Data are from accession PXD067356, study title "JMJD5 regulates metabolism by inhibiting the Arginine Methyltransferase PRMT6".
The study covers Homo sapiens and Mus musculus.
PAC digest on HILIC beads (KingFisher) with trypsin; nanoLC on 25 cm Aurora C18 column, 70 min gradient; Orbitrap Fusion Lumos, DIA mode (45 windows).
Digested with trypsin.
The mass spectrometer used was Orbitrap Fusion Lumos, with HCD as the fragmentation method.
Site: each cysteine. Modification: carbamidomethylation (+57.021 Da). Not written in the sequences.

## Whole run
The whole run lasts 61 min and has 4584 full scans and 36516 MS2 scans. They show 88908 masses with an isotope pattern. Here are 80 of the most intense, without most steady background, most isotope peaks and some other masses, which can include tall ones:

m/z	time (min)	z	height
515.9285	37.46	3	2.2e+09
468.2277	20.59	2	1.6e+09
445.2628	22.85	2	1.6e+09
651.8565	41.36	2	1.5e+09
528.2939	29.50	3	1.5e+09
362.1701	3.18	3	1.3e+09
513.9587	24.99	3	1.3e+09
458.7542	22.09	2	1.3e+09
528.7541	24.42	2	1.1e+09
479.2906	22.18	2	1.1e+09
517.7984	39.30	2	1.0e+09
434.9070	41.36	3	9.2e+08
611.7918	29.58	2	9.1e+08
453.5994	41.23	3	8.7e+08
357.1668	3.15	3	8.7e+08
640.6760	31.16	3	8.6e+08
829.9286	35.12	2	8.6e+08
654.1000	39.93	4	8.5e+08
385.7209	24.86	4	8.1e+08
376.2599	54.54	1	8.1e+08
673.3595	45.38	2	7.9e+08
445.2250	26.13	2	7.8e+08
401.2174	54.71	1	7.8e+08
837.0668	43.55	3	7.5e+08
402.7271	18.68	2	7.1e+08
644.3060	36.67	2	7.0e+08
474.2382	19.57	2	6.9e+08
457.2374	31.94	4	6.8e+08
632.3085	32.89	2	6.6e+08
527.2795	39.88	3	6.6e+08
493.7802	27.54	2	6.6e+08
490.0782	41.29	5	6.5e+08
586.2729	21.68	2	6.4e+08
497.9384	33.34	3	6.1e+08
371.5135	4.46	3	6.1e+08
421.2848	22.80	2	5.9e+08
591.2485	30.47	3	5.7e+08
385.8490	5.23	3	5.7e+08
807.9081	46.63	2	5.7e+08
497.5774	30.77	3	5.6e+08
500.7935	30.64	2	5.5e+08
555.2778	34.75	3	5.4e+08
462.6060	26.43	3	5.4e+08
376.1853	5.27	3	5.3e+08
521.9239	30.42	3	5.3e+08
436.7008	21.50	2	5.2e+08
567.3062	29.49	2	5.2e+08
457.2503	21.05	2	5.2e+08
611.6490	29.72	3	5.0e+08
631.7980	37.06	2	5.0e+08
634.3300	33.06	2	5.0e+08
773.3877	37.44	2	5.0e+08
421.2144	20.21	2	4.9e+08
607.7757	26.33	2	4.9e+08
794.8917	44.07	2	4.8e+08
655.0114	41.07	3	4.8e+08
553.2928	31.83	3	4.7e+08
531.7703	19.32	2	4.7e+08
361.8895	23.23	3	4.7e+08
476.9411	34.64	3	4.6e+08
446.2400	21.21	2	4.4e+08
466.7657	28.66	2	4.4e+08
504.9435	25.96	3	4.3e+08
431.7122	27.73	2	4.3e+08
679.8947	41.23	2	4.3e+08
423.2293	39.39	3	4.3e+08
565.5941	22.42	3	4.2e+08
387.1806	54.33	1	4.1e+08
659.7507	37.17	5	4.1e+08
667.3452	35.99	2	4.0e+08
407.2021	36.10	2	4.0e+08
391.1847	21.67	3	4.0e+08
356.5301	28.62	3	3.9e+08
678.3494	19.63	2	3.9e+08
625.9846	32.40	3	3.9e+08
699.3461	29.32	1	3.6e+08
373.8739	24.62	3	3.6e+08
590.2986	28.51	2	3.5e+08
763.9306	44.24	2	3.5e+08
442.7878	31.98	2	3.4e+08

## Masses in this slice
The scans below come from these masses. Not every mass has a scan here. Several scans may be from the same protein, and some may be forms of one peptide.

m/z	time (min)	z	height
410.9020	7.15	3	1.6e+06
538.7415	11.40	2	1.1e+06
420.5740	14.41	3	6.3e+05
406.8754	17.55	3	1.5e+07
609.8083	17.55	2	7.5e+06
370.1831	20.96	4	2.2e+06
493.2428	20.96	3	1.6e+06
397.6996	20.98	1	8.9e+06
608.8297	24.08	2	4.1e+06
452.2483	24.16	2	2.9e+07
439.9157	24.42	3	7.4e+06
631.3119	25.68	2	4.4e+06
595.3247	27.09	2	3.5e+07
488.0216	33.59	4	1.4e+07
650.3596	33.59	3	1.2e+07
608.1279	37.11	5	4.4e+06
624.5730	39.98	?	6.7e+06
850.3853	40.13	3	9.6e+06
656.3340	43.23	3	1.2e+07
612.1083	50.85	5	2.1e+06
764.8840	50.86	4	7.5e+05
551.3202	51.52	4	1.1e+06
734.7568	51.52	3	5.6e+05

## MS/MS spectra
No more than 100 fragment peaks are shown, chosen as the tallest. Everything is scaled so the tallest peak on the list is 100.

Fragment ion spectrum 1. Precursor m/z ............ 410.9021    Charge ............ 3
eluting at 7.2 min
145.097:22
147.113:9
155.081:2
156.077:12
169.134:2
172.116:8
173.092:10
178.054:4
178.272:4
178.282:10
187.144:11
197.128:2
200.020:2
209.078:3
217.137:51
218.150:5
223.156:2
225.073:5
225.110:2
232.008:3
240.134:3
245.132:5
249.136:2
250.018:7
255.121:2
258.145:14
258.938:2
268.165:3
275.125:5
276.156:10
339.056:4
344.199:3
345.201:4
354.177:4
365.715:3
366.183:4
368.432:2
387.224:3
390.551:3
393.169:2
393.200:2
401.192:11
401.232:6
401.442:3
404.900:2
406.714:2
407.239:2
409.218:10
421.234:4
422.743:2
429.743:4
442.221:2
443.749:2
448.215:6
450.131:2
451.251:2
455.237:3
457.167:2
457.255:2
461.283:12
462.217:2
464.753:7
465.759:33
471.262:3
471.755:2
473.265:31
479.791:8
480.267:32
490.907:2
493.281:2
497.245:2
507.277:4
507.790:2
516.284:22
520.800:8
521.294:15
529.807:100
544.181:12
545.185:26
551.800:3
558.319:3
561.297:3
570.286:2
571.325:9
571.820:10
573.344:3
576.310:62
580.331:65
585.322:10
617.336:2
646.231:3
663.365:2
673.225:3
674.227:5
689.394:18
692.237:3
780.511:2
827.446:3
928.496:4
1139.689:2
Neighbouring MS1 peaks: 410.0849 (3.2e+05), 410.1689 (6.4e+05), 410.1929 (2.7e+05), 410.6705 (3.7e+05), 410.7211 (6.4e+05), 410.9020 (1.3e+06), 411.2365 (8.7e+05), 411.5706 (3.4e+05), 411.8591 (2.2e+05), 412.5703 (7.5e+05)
Plausible peptides: {"ATLTARNREAK": "high"}
Source protein: CBY1-interacting BAR domain-containing protein 1 (CIBAR1, A1XBS5)
Peak annotations: {"145.10": "a2", "147.11": "y1", "155.08": "b2-H2O", "173.09": "b2", "218.15": "y2", "268.17": "b3-H2O", "387.22": "b4", "404.90": "p-H2O 3+", "422.74": "y7 2+", "464.75": "y8-NH3 2+", "473.27": "y8 2+", "507.28": "b9 2+", "520.80": "y9-H2O 2+", "521.29": "y9-NH3 2+", "529.81": "y9 2+", "571.33": "y10-H2O 2+", "571.82": "y10-NH3 2+", "580.33": "y10 2+", "617.34": "y5", "827.45": "y7-NH3", "928.50": "y8-NH3"}

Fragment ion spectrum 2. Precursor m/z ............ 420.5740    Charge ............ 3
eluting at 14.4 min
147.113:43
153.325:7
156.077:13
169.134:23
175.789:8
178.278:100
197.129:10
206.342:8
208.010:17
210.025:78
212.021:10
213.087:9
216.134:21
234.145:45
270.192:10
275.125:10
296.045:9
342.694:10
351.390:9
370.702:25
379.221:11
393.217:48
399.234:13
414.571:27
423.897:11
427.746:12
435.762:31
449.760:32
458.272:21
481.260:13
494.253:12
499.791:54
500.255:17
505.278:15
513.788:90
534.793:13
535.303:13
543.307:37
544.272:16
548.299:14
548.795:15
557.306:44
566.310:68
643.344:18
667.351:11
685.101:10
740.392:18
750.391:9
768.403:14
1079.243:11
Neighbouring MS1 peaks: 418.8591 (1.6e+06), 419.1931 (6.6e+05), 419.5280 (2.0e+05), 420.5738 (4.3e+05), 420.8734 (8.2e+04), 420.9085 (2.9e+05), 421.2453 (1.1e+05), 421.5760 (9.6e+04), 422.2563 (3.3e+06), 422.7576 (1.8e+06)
Plausible peptides: {"RLERETLQSK": "fairly high"}
Source protein: Filamin A-interacting protein 1-like (FILIP1L, Q4L180)
Peak annotations: {"147.11": "y1", "216.13": "y2-H2O", "234.15": "y2", "270.19": "b2", "342.69": "b5 2+", "393.22": "b6 2+", "399.23": "b3", "414.57": "p-H2O 3+", "449.76": "b7 2+", "505.28": "b8-NH3 2+", "513.79": "b8 2+", "543.31": "y9-H2O 2+", "548.30": "b9-H2O 2+", "548.80": "b9-NH3 2+", "557.31": "b9 2+", "667.35": "b5-NH3", "768.40": "b6-NH3"}

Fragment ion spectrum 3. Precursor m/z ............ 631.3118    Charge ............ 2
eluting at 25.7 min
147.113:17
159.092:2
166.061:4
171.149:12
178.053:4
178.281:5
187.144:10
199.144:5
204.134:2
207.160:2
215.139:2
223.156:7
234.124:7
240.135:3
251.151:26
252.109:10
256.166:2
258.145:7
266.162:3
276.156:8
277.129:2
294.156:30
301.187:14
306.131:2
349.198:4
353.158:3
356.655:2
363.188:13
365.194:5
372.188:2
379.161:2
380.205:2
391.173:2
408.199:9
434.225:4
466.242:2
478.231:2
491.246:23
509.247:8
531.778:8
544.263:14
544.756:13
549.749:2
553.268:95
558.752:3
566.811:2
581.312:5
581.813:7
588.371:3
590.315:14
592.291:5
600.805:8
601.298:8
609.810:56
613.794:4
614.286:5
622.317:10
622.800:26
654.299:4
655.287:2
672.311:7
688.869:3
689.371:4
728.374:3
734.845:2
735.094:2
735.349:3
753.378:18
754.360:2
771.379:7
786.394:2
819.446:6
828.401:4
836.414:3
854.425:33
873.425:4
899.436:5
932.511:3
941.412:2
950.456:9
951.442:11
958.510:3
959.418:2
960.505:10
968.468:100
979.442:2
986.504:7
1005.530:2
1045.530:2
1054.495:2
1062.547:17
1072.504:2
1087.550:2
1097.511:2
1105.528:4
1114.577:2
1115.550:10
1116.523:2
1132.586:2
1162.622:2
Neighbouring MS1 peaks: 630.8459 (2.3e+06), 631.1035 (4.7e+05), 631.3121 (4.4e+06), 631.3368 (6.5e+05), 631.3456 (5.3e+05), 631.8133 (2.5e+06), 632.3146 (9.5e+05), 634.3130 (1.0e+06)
Plausible peptides: {"[Carbamyl]-LHNTYVGASEK": "fairly high"}
Source protein: Tyrosine-protein phosphatase non-receptor type 13 (PTPN13, Q12923)
Peak annotations: {"147.11": "y1", "252.11": "int HN", "258.15": "y2-H2O", "266.16": "a2", "276.16": "y2", "294.16": "b2", "353.16": "int HNT", "363.19": "y3", "379.16": "int NTY", "380.21": "a3", "391.17": "b3-NH3", "408.20": "b3", "434.23": "y4", "478.23": "int NTYV", "491.25": "y5", "509.25": "b4", "544.26": "y10-H2O 2+", "544.76": "y10-NH3 2+", "549.75": "b10-NH3 2+", "553.27": "y10 2+", "590.32": "y6", "622.80": "p-NH3 2+", "654.30": "b5-H2O", "655.29": "b5-NH3", "672.31": "b5", "753.38": "y7", "754.36": "b6-NH3", "771.38": "b6", "828.40": "b7", "836.41": "y8-H2O", "854.43": "y8", "899.44": "b8", "950.46": "y9-H2O", "951.44": "y9-NH3", "968.47": "y9", "1097.51": "b10-H2O", "1105.53": "y10"}

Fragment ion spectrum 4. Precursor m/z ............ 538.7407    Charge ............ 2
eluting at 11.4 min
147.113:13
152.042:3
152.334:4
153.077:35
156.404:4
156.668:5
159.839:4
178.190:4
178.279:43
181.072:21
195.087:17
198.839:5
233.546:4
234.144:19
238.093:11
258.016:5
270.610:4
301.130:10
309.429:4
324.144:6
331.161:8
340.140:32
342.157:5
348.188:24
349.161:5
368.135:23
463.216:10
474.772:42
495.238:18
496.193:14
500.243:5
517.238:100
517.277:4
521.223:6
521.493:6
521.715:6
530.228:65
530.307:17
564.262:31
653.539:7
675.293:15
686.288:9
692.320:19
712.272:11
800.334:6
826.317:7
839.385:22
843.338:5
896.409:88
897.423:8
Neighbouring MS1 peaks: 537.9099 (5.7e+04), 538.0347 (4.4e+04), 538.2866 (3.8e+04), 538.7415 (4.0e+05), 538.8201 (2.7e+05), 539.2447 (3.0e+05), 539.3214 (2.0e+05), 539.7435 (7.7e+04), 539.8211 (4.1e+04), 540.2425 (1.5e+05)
Plausible peptides: {"[Carbamyl]-HGFQTDNSK": "fairly high"}
Source protein: Tyrosine-protein phosphatase non-receptor type 13 (PTPN13, Q12923)
Peak annotations: {"147.11": "y1", "153.08": "a1", "181.07": "b1", "234.14": "y2", "238.09": "b2", "331.16": "y3-NH3", "348.19": "y3", "463.22": "y4", "496.19": "b4-NH3", "530.23": "p-NH3 2+", "564.26": "y5", "675.29": "y6-NH3", "692.32": "y6", "712.27": "b6-NH3", "826.32": "b7-NH3", "839.39": "y7", "843.34": "b7", "896.41": "y8"}

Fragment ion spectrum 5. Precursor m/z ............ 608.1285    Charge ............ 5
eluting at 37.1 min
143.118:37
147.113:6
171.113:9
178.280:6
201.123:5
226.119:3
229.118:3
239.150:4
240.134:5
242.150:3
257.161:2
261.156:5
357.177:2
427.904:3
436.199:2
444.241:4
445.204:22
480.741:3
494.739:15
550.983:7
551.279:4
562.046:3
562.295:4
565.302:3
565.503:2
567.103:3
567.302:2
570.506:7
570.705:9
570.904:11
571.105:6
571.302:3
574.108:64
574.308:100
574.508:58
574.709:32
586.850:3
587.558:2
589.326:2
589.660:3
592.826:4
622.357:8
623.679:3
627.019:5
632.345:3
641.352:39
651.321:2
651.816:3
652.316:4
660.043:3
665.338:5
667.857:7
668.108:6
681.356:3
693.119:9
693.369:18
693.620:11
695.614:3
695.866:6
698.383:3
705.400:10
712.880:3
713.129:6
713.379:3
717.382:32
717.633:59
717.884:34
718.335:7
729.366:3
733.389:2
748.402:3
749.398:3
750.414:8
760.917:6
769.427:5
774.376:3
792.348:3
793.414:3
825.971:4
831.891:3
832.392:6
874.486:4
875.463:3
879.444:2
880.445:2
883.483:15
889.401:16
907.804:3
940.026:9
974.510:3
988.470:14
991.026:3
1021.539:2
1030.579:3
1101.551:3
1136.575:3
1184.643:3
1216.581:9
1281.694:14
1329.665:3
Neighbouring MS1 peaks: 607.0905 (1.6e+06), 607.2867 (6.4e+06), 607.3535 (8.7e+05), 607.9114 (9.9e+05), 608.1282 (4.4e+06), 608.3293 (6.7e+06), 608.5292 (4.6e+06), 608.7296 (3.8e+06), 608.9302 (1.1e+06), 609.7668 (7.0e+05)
Plausible peptides: {"GLPTGRSSTSDVLDIQKPPLSHQTFLNK": "high"}
Source protein: Tyrosine-protein phosphatase non-receptor type 13 (PTPN13, Q12923)
Peak annotations: {"143.12": "a2", "147.11": "y1", "171.11": "b2", "261.16": "y2", "357.18": "int DIQ", "427.90": "y11 3+", "444.24": "y7 2+", "550.98": "y14 3+", "574.11": "y26 5+", "574.31": "y26 5+ iso1", "574.51": "y26 5+ iso2", "574.71": "y26 5+ iso3", "589.33": "y15 3+", "589.66": "y15 3+ iso1", "592.83": "y10 2+", "622.36": "y5", "627.02": "y16 3+", "632.35": "y11-H2O 2+", "641.35": "y11 2+", "660.04": "y17 3+", "698.38": "y18 3+", "705.40": "y12 2+", "717.38": "b21 3+", "733.39": "y6-NH3", "750.41": "y6", "760.92": "y13-NH3 2+", "769.43": "y13 2+", "825.97": "y14 2+", "874.49": "y15-H2O 2+", "883.48": "y15 2+", "940.03": "y16 2+", "974.51": "y8", "1184.64": "y10", "1281.69": "y11"}

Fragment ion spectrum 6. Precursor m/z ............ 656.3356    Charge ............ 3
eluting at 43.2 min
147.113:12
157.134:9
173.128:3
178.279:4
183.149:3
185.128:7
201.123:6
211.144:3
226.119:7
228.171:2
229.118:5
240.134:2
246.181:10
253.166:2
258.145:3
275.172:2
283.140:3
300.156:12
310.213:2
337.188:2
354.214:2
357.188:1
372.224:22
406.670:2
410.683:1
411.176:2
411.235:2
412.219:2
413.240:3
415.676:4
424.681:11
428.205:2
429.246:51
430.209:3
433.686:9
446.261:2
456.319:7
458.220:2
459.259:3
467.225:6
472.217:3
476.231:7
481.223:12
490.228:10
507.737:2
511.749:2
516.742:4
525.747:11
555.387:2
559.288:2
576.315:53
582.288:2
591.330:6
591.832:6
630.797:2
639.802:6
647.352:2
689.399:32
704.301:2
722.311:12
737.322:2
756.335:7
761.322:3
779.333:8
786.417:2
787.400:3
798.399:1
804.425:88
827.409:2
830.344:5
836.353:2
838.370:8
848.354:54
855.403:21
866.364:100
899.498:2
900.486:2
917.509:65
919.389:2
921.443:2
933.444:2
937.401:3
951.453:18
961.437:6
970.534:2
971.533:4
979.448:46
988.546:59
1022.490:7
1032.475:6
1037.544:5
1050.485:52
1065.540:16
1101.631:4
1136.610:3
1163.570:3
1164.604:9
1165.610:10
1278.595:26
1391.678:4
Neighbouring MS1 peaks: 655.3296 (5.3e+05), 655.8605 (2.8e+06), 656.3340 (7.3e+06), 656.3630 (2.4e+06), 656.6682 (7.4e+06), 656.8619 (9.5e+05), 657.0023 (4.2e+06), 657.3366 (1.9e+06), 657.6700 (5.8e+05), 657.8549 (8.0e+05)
Plausible peptides: {"EARYSDGSIALDIFGPQK": "high"}
Source protein: Tyrosine-protein phosphatase non-receptor type 13 (PTPN13, Q12923)
Peak annotations: {"147.11": "y1", "157.13": "int IA-CO", "173.13": "int SI-CO", "185.13": "int IA", "201.12": "int SI", "226.12": "int PQ", "229.12": "int LD", "258.15": "y2-NH3", "275.17": "y2", "283.14": "int GPQ", "300.16": "int ALD", "354.21": "y3-H2O", "357.19": "b3", "372.22": "y3", "411.24": "y4-H2O", "412.22": "y4-NH3", "413.24": "int IALD", "424.68": "b8-H2O 2+", "429.25": "y4", "430.21": "int FGPQ", "433.69": "b8 2+", "459.26": "y8 2+", "481.22": "b9-H2O 2+", "490.23": "b9 2+", "516.74": "b10-H2O 2+", "525.75": "b10 2+", "559.29": "y5-NH3", "576.32": "y5", "582.29": "b11 2+", "630.80": "b12-H2O 2+", "639.80": "b12 2+", "689.40": "y6", "704.30": "b6-H2O", "722.31": "b6", "761.32": "b7-H2O", "779.33": "b7", "786.42": "y7-H2O", "787.40": "y7-NH3", "804.43": "y7", "838.37": "a8", "848.35": "b8-H2O", "866.36": "b8", "899.50": "y8-H2O", "900.49": "y8-NH3", "917.51": "y8", "951.45": "a9", "961.44": "b9-H2O", "970.53": "y9-H2O", "979.45": "b9", "988.55": "y9", "1022.49": "a10", "1032.48": "b10-H2O", "1050.49": "b10", "1101.63": "y10", "1163.57": "b11", "1278.60": "b12", "1391.68": "b13"}

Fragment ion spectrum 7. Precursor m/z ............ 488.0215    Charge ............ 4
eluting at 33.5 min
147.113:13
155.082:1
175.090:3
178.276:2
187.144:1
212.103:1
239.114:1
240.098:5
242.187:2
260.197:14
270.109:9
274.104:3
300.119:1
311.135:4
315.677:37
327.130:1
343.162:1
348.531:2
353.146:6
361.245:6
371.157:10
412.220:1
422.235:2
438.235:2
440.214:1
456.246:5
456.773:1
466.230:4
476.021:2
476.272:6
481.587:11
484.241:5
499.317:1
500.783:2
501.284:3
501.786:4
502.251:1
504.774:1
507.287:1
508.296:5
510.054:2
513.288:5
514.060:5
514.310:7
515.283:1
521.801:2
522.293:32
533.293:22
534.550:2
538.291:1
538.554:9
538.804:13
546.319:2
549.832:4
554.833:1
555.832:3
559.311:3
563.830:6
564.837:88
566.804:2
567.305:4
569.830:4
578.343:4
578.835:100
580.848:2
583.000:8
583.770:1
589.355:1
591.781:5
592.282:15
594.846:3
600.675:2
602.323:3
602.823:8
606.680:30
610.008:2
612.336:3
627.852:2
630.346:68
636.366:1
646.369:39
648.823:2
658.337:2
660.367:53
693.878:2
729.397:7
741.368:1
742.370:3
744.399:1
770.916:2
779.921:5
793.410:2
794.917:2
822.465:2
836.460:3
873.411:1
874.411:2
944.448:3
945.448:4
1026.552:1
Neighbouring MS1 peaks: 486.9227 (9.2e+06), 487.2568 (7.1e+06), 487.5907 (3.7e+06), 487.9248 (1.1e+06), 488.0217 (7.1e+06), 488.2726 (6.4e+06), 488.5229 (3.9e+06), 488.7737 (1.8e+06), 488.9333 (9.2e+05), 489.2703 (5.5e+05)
Plausible peptides: {"MALRQSRLSLYPGDTIK": "high"}
Source protein: Tyrosine-protein phosphatase non-receptor type 13 (PTPN13, Q12923)
Peak annotations: {"147.11": "y1", "155.08": "int PG", "175.09": "a2", "242.19": "y2-H2O", "260.20": "y2", "270.11": "int PGD", "274.10": "int GDT", "315.68": "y6 2+", "348.53": "b9 3+", "361.25": "y3", "371.16": "int PGDT", "422.24": "b7 2+", "476.27": "y4", "484.24": "int PGDTI", "513.29": "b9-H2O 2+", "515.28": "y5-H2O", "522.29": "b9 2+", "533.29": "y5", "569.83": "b10-H2O 2+", "578.84": "b10 2+", "583.00": "y15 3+", "606.68": "y16 3+", "612.34": "y6-H2O", "630.35": "y6", "660.37": "b11 2+", "793.41": "y7", "794.92": "b14 2+", "1026.55": "b9-NH3"}

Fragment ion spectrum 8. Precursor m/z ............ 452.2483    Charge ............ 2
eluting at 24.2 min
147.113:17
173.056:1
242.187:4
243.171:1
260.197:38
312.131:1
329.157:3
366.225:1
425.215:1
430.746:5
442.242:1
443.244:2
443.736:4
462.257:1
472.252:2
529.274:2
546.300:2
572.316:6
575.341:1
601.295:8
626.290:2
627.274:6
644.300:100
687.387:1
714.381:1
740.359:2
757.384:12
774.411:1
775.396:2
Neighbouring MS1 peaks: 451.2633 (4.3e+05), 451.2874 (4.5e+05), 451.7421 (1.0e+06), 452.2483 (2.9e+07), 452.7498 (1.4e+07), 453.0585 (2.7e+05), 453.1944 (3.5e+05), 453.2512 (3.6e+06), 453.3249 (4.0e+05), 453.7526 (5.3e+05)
Plausible peptides: {"KERDDLK": "high"}
Source protein: Filamin A-interacting protein 1-like (FILIP1L, Q4L180) (or a close relative)
Peak annotations: {"147.11": "y1", "242.19": "y2-H2O", "243.17": "y2-NH3", "260.20": "y2", "443.24": "p-H2O 2+", "443.74": "p-NH3 2+", "529.27": "b4", "626.29": "b5-H2O", "627.27": "b5-NH3", "644.30": "b5", "740.36": "b6-NH3", "757.38": "b6", "775.40": "y6"}

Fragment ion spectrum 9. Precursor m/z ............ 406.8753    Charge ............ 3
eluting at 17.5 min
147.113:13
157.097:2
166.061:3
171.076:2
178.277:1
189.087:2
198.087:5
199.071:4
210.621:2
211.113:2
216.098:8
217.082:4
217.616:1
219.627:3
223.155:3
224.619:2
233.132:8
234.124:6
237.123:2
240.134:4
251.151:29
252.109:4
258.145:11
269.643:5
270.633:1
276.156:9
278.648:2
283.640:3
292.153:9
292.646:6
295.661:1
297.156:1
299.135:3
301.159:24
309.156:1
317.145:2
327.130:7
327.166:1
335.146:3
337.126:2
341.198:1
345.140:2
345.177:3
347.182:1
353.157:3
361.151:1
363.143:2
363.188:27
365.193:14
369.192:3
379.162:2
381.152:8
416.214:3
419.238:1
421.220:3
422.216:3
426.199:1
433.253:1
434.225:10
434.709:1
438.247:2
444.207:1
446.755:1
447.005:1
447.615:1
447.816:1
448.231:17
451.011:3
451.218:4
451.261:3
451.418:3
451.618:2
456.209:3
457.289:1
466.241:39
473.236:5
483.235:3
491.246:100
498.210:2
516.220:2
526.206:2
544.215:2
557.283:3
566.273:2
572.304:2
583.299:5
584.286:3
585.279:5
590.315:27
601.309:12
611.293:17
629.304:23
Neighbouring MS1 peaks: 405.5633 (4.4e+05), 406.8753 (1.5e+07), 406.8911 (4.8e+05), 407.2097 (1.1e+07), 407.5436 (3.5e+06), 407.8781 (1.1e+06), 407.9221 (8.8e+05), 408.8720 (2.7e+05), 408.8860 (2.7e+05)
Relative to scan 3, the neutral mass is about 43.00 Da lighter. Recurring here: scan 3's y1, y2, y3, y4, y5 and y6. Shifted by that mass: scan 3's b2 to 251.15, b3 to 365.19, b4 to 466.24, b5 to 629.30.
Plausible peptides: {"LHNTYVGASEK": "high"}
Source protein: Tyrosine-protein phosphatase non-receptor type 13 (PTPN13, Q12923)
Peak annotations: {"147.11": "y1", "157.10": "int VG", "189.09": "int SE-CO", "198.09": "int NT-H2O", "199.07": "int SE-H2O", "216.10": "int NT", "217.08": "int SE", "217.62": "y4 2+", "223.16": "a2", "224.62": "b4-H2O 2+", "237.12": "y5-H2O 2+", "251.15": "b2", "252.11": "int HN", "258.15": "y2-H2O", "276.16": "y2", "295.66": "y6 2+", "335.15": "int HNT-H2O", "345.14": "int GASE", "345.18": "y3-H2O", "347.18": "b3-H2O", "353.16": "int HNT", "361.15": "int NTY-H2O", "363.19": "y3", "365.19": "b3", "379.16": "int NTY", "416.21": "y4-H2O", "434.23": "y4", "438.25": "a4", "448.23": "b4-H2O", "466.24": "b4", "473.24": "y5-H2O", "491.25": "y5", "516.22": "int HNTY", "572.30": "y6-H2O", "590.32": "y6", "601.31": "a5", "611.29": "b5-H2O", "629.30": "b5"}

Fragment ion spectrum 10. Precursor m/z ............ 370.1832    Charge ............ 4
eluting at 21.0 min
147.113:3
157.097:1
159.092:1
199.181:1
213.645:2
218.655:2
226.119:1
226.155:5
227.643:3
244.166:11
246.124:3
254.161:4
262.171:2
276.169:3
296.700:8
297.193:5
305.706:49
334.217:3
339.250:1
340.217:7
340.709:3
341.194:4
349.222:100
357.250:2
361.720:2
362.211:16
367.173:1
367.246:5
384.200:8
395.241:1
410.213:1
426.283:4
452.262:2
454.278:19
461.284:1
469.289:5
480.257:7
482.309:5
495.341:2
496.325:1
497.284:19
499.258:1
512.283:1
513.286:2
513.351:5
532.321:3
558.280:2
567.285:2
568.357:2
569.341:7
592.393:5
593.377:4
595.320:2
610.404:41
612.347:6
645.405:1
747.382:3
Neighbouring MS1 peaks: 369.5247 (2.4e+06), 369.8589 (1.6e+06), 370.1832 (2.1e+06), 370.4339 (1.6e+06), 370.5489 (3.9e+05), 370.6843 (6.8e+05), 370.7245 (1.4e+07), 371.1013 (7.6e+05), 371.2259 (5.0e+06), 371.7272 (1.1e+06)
Plausible peptides: {"ASWEEKPREMSK": "fairly high"}
Source protein: Tyrosine-protein phosphatase non-receptor type 13 (PTPN13, Q12923)
Peak annotations: {"147.11": "y1", "159.09": "immonium W", "558.28": "y9-H2O 2+", "567.29": "y9 2+", "747.38": "y6"}

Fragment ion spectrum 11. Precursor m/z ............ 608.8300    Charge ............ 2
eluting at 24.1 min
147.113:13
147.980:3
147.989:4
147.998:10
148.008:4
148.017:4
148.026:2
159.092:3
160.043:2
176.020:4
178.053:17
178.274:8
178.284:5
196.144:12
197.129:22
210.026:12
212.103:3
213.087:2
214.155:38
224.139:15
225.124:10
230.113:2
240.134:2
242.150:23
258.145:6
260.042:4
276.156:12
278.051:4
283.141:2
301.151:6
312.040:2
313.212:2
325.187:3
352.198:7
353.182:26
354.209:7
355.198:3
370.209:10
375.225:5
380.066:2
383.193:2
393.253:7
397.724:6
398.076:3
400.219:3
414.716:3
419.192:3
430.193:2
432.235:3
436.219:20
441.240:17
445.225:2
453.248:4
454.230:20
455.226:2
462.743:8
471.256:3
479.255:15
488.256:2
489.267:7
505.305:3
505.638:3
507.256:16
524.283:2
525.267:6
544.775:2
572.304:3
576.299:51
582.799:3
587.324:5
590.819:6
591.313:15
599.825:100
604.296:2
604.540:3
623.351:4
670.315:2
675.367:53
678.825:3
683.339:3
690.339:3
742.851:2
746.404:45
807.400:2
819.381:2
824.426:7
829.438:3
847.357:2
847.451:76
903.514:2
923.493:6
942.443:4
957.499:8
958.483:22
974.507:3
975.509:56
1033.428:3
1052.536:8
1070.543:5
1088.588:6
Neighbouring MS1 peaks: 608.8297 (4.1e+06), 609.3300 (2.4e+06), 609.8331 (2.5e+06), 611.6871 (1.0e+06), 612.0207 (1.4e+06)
Plausible peptides: {"QLQTAVSNVEK": "high"}
Source protein: CBY1-interacting BAR domain-containing protein 1 (CIBAR1, A1XBS5)
Peak annotations: {"147.11": "y1", "212.10": "int QT-H2O", "214.16": "a2", "224.14": "b2-H2O", "225.12": "b2-NH3", "230.11": "int QT", "242.15": "b2", "258.15": "y2-H2O", "276.16": "y2", "283.14": "int QTA-H2O", "301.15": "int QTA", "352.20": "b3-H2O", "353.18": "b3-NH3", "370.21": "b3", "375.23": "y3", "400.22": "int QTAV", "430.19": "int SNVE", "453.25": "b4-H2O", "454.23": "b4-NH3", "471.26": "b4", "479.26": "y9-H2O 2+", "488.26": "y9 2+", "489.27": "y4", "524.28": "b5-H2O", "525.27": "b5-NH3", "576.30": "y5", "599.83": "p-H2O 2+", "623.35": "b6-H2O", "675.37": "y6", "746.40": "y7", "824.43": "b8-H2O", "829.44": "y8-H2O", "847.45": "y8", "923.49": "b9-H2O", "957.50": "y9-H2O", "958.48": "y9-NH3", "975.51": "y9", "1052.54": "b10-H2O", "1070.54": "b10", "1088.59": "y10"}

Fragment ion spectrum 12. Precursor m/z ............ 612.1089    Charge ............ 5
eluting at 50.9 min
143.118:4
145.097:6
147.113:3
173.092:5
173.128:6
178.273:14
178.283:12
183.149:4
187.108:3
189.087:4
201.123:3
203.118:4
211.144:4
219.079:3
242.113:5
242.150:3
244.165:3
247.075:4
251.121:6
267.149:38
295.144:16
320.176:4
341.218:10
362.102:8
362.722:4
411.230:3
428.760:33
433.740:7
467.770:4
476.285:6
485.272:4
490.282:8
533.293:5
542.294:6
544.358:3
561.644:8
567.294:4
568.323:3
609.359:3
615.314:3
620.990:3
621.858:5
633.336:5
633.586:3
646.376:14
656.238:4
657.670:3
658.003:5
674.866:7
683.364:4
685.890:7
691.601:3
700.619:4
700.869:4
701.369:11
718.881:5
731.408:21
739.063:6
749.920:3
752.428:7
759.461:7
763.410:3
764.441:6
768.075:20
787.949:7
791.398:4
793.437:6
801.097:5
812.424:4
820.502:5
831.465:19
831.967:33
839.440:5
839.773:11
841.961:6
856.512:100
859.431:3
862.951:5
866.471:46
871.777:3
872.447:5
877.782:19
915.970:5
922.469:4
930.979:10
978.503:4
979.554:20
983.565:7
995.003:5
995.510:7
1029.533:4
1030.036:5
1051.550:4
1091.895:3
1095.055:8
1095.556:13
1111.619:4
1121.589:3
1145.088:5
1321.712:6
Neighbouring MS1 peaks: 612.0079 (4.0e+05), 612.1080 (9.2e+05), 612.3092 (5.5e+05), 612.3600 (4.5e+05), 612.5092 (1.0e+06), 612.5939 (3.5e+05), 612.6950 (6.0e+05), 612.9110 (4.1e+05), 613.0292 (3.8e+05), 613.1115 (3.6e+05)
Plausible peptides: {"FFMDDVSLIQHTLTCHQYYLQLRK": "high"}
Source protein: Tyrosine-protein phosphatase non-receptor type 13 (PTPN13, Q12923)
Peak annotations: {"147.11": "y1", "267.15": "a2", "295.14": "b2", "362.10": "int MDD", "544.36": "y4", "620.99": "y14 3+", "656.24": "b5", "701.37": "y16 3+", "739.06": "y17 3+", "768.08": "y18 3+", "801.10": "y19 3+", "820.50": "y6", "839.44": "y20 3+", "839.77": "y20 3+ iso1", "877.78": "y21 3+", "922.47": "y14-NH3 2+", "930.98": "y14 2+", "983.57": "y7", "995.00": "y15 2+", "995.51": "y15 2+ iso1", "1051.55": "y16 2+", "1111.62": "y8"}

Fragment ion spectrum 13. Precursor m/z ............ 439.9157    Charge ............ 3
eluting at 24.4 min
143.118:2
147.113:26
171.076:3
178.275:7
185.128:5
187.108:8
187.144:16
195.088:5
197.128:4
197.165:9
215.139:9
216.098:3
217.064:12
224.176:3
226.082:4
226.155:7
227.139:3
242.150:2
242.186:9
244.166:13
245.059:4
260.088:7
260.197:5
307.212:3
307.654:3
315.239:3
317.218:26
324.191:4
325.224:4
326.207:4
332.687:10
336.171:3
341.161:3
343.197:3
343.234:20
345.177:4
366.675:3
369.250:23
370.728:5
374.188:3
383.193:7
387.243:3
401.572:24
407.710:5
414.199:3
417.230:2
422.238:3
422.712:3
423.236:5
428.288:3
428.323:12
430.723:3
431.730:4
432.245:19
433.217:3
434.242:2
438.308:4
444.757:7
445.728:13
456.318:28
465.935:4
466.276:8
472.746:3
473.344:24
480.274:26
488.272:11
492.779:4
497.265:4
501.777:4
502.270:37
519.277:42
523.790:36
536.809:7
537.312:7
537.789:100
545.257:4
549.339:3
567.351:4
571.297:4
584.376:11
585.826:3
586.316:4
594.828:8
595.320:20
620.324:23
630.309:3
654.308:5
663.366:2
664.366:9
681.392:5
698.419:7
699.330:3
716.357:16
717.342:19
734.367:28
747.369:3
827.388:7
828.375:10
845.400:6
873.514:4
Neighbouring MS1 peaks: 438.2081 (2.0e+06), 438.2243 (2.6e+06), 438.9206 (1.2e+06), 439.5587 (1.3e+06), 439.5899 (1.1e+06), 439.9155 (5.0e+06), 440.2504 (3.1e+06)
Plausible peptides: {"KITLQNTSDGIK": "high"}
Source protein: Tyrosine-protein phosphatase non-receptor type 13 (PTPN13, Q12923)
Peak annotations: {"147.11": "y1", "224.18": "b2-H2O", "242.19": "b2", "260.09": "int SDG", "260.20": "y2", "315.24": "a3", "317.22": "y3", "325.22": "b3-H2O", "326.21": "b3-NH3", "343.20": "int TLQ", "343.23": "b3", "422.71": "y8-H2O 2+", "428.32": "a4", "432.25": "y4", "434.24": "p-NH3 3+", "438.31": "b4-H2O", "456.32": "b4", "519.28": "y5", "567.35": "b5-NH3", "584.38": "b5", "586.32": "b11 2+", "595.32": "y11 2+", "620.32": "y6", "681.39": "b6-NH3", "698.42": "b6", "716.36": "y7-H2O", "717.34": "y7-NH3", "734.37": "y7", "845.40": "y8-NH3"}

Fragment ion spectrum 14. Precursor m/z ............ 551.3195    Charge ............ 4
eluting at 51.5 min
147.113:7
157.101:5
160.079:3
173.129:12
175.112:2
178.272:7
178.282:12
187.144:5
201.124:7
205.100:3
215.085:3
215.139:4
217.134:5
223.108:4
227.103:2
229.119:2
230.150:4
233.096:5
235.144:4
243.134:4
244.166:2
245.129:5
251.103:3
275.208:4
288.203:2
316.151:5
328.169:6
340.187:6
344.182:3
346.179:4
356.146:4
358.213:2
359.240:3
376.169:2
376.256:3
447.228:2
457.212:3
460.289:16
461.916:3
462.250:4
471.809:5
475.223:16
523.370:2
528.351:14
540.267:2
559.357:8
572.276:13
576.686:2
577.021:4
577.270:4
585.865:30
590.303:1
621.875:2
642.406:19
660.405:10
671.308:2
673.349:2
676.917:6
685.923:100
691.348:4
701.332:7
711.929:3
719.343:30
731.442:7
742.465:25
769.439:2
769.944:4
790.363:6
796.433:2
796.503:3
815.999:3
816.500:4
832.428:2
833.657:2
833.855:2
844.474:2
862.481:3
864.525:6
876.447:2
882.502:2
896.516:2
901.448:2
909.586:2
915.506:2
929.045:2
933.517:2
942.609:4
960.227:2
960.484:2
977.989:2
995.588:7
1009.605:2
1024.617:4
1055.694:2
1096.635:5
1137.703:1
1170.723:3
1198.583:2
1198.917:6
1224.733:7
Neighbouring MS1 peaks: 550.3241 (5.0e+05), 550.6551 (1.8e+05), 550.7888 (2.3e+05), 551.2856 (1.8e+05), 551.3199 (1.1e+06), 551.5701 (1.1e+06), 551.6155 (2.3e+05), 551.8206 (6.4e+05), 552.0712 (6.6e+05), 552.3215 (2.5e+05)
Plausible peptides: {"MTIEPFISLDLPRSILTKK": "high"}
Source protein: Tyrosine-protein phosphatase non-receptor type 13 (PTPN13, Q12923)
Peak annotations: {"147.11": "y1", "173.13": "int IS-CO", "187.14": "int TI-CO", "201.12": "int IS", "205.10": "a2", "215.09": "b2-H2O", "215.14": "int TI", "217.13": "int PF-CO", "227.10": "int EP", "229.12": "int LD", "230.15": "int TK", "233.10": "b2", "243.13": "int IE", "245.13": "int PF", "275.21": "y2", "316.15": "int SLD", "328.17": "b3-H2O", "340.19": "int IEP", "344.18": "int TIE", "346.18": "b3", "358.21": "int PFI", "376.26": "y3", "447.23": "a4", "457.21": "b4-H2O", "471.81": "y8 2+", "475.22": "b4", "528.35": "y9 2+", "572.28": "b5", "576.69": "y15 3+", "577.02": "y15 3+ iso1", "585.87": "y10 2+", "642.41": "y11 2+", "676.92": "y12-H2O 2+", "685.92": "y12 2+", "691.35": "a6", "701.33": "b6-H2O", "719.34": "b6", "742.47": "y13 2+", "816.00": "y14 2+", "816.50": "y14 2+ iso1", "832.43": "b7", "864.53": "y15 2+", "901.45": "b8-H2O", "929.05": "y16 2+", "942.61": "y8", "1055.69": "y9", "1170.72": "y10"}

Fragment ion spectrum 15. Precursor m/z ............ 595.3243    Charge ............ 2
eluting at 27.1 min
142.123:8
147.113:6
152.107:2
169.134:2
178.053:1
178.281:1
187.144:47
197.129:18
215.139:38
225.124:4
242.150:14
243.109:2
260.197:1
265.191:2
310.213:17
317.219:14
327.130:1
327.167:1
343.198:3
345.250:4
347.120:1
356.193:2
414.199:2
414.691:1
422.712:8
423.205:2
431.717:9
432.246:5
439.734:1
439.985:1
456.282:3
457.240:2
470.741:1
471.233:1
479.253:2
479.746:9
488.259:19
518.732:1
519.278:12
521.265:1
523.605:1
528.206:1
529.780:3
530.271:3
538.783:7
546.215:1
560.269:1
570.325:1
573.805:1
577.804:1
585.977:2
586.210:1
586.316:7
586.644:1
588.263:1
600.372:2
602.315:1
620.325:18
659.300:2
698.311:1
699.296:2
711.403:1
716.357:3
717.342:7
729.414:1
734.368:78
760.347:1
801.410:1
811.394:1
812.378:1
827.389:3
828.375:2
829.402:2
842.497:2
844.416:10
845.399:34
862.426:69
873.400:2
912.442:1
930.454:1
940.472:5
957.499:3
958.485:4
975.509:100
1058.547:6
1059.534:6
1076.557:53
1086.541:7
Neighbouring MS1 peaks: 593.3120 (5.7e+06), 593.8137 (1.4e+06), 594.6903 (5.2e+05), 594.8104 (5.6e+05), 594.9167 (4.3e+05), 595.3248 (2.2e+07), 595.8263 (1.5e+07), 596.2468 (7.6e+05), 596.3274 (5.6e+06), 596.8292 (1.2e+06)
Relative to scan 13, the neutral mass is about 128.09 Da lighter. Shared peaks include that scan's y1, y2, y3, y4, y5, y6 and y7. Moved by the same mass: scan 13's b3 to 215.14 (b2 here), b5 to 456.28 (b4 here), b6 to 570.33 (b5 here).
Plausible peptides: {"ITLQNTSDGIK": "high"}
Source protein: Tyrosine-protein phosphatase non-receptor type 13 (PTPN13, Q12923)
Peak annotations: {"147.11": "y1", "187.14": "a2", "197.13": "b2-H2O", "215.14": "b2", "242.15": "int LQ", "243.11": "int QN", "260.20": "y2", "310.21": "b3-H2O", "317.22": "y3", "343.20": "int TLQ", "356.19": "int LQN", "422.71": "y8-H2O 2+", "423.21": "y8-NH3 2+", "431.72": "y8 2+", "432.25": "y4", "456.28": "b4", "457.24": "int TLQN", "479.25": "y9-H2O 2+", "479.75": "y9-NH3 2+", "488.26": "y9 2+", "519.28": "y5", "529.78": "y10-H2O 2+", "530.27": "y10-NH3 2+", "538.78": "y10 2+", "570.33": "b5", "586.32": "p-H2O 2+", "602.32": "y6-H2O", "620.33": "y6", "716.36": "y7-H2O", "717.34": "y7-NH3", "734.37": "y7", "844.42": "y8-H2O", "845.40": "y8-NH3", "862.43": "y8", "912.44": "b9-H2O", "930.45": "b9", "957.50": "y9-H2O", "958.49": "y9-NH3", "975.51": "y9", "1058.55": "y10-H2O", "1059.53": "y10-NH3", "1076.56": "y10"}

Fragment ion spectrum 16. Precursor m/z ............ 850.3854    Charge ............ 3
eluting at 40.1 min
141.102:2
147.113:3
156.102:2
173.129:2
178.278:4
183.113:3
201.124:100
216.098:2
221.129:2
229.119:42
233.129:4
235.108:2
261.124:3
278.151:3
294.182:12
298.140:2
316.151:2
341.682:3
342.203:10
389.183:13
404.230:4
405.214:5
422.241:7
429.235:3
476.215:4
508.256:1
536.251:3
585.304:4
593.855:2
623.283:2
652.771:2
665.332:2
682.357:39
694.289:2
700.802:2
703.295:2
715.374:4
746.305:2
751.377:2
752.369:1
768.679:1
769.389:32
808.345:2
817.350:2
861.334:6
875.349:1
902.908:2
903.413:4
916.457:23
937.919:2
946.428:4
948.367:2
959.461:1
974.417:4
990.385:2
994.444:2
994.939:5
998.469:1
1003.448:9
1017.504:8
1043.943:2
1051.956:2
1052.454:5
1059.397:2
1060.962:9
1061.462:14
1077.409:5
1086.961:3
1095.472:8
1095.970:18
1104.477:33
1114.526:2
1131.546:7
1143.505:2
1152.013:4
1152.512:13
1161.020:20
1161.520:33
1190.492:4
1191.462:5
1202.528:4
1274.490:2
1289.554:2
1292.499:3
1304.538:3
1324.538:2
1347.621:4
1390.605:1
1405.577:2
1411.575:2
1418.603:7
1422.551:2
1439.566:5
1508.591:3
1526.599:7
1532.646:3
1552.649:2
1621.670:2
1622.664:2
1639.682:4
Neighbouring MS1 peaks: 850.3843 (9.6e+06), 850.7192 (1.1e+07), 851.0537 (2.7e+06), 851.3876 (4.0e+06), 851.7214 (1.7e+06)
Plausible peptides: {"DILSDNSGREDSENTFSPYQFK": "high"}
Source protein: Tyrosine-protein phosphatase non-receptor type 13 (PTPN13, Q12923)
Peak annotations: {"147.11": "y1", "201.12": "a2", "216.10": "int NT", "229.12": "b2", "233.13": "int PY-CO", "235.11": "int FS", "261.12": "int PY", "294.18": "y2", "298.14": "int LSD-H2O", "316.15": "int LSD", "341.68": "y5 2+", "342.20": "b3", "389.18": "int PYQ", "404.23": "y3-H2O", "405.21": "y3-NH3", "422.24": "y3", "429.24": "b4", "476.22": "int SPYQ", "536.25": "int PYQF", "585.30": "y4", "665.33": "y5-NH3", "682.36": "y5", "700.80": "b13-H2O 2+", "751.38": "y6-H2O", "769.39": "y6", "808.35": "b15-H2O 2+", "817.35": "b15 2+", "902.91": "y15 2+", "903.41": "y15 2+ iso1", "916.46": "y7", "937.92": "y16-NH3 2+", "946.43": "y16 2+", "974.42": "b18-NH3 2+", "994.44": "y17-H2O 2+", "994.94": "y17-NH3 2+", "1003.45": "y17 2+", "1017.50": "y8", "1051.96": "y18-H2O 2+", "1052.45": "y18-NH3 2+", "1060.96": "y18 2+", "1061.46": "y18 2+ iso1", "1095.47": "y19-H2O 2+", "1095.97": "y19-NH3 2+", "1104.48": "y19 2+", "1114.53": "y9-NH3", "1131.55": "y9", "1152.01": "y20-H2O 2+", "1152.51": "y20-NH3 2+", "1161.02": "y20 2+", "1161.52": "y20 2+ iso1", "1202.53": "b11", "1289.55": "b12", "1347.62": "y11", "1390.61": "a13", "1418.60": "b13", "1532.65": "b14"}

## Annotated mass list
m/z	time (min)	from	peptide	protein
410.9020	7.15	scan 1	ATLTARNREAK	CIBAR1
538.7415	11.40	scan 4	[Carbamyl]-HGFQTDNSK	PTPN13
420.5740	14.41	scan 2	RLERETLQSK	FILIP1L
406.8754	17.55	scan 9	LHNTYVGASEK	PTPN13
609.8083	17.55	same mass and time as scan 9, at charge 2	LHNTYVGASEK	PTPN13
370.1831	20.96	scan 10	ASWEEKPREMSK	PTPN13
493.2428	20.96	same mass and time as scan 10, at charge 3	ASWEEKPREMSK	PTPN13
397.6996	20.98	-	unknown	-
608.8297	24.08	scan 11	QLQTAVSNVEK	CIBAR1
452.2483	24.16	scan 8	KERDDLK	FILIP1L (or a close relative)
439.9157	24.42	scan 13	KITLQNTSDGIK	PTPN13
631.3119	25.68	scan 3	[Carbamyl]-LHNTYVGASEK	PTPN13
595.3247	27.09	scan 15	ITLQNTSDGIK	PTPN13
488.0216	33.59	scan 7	MALRQSRLSLYPGDTIK	PTPN13
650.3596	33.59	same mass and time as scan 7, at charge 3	MALRQSRLSLYPGDTIK	PTPN13
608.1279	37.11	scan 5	GLPTGRSSTSDVLDIQKPPLSHQTFLNK	PTPN13
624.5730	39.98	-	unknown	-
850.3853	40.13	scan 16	DILSDNSGREDSENTFSPYQFK	PTPN13
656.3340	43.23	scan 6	EARYSDGSIALDIFGPQK	PTPN13
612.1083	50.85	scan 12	FFMDDVSLIQHTLTCHQYYLQLRK	PTPN13
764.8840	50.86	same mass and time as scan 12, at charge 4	FFMDDVSLIQHTLTCHQYYLQLRK	PTPN13
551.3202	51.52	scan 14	MTIEPFISLDLPRSILTKK	PTPN13
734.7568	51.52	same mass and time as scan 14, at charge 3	MTIEPFISLDLPRSILTKK	PTPN13

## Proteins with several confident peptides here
- Scans 1 and 11: 2 peptides of CBY1-interacting BAR domain-containing protein 1 (CIBAR1, A1XBS5). These scans cover residues 15-25 and 115-125 of its 289 residues.
- Scans 2 and 8: 2 peptides of Filamin A-interacting protein 1-like (FILIP1L, Q4L180). These scans cover residues 402-411 and 562-568 of its 1135 residues. 1 of the peptides could also come from a close relative.
- Scans 3, 4, 5, 6, 7, 9, 10, 12, 13, 14, 15 and 16: 11 peptides of Tyrosine-protein phosphatase non-receptor type 13 (PTPN13, Q12923). These scans cover residues 208-235, 257-278, 341-358, 494-510, 546-564, 662-685, 750-760, 832-852 and 957-968 of its 2485 residues.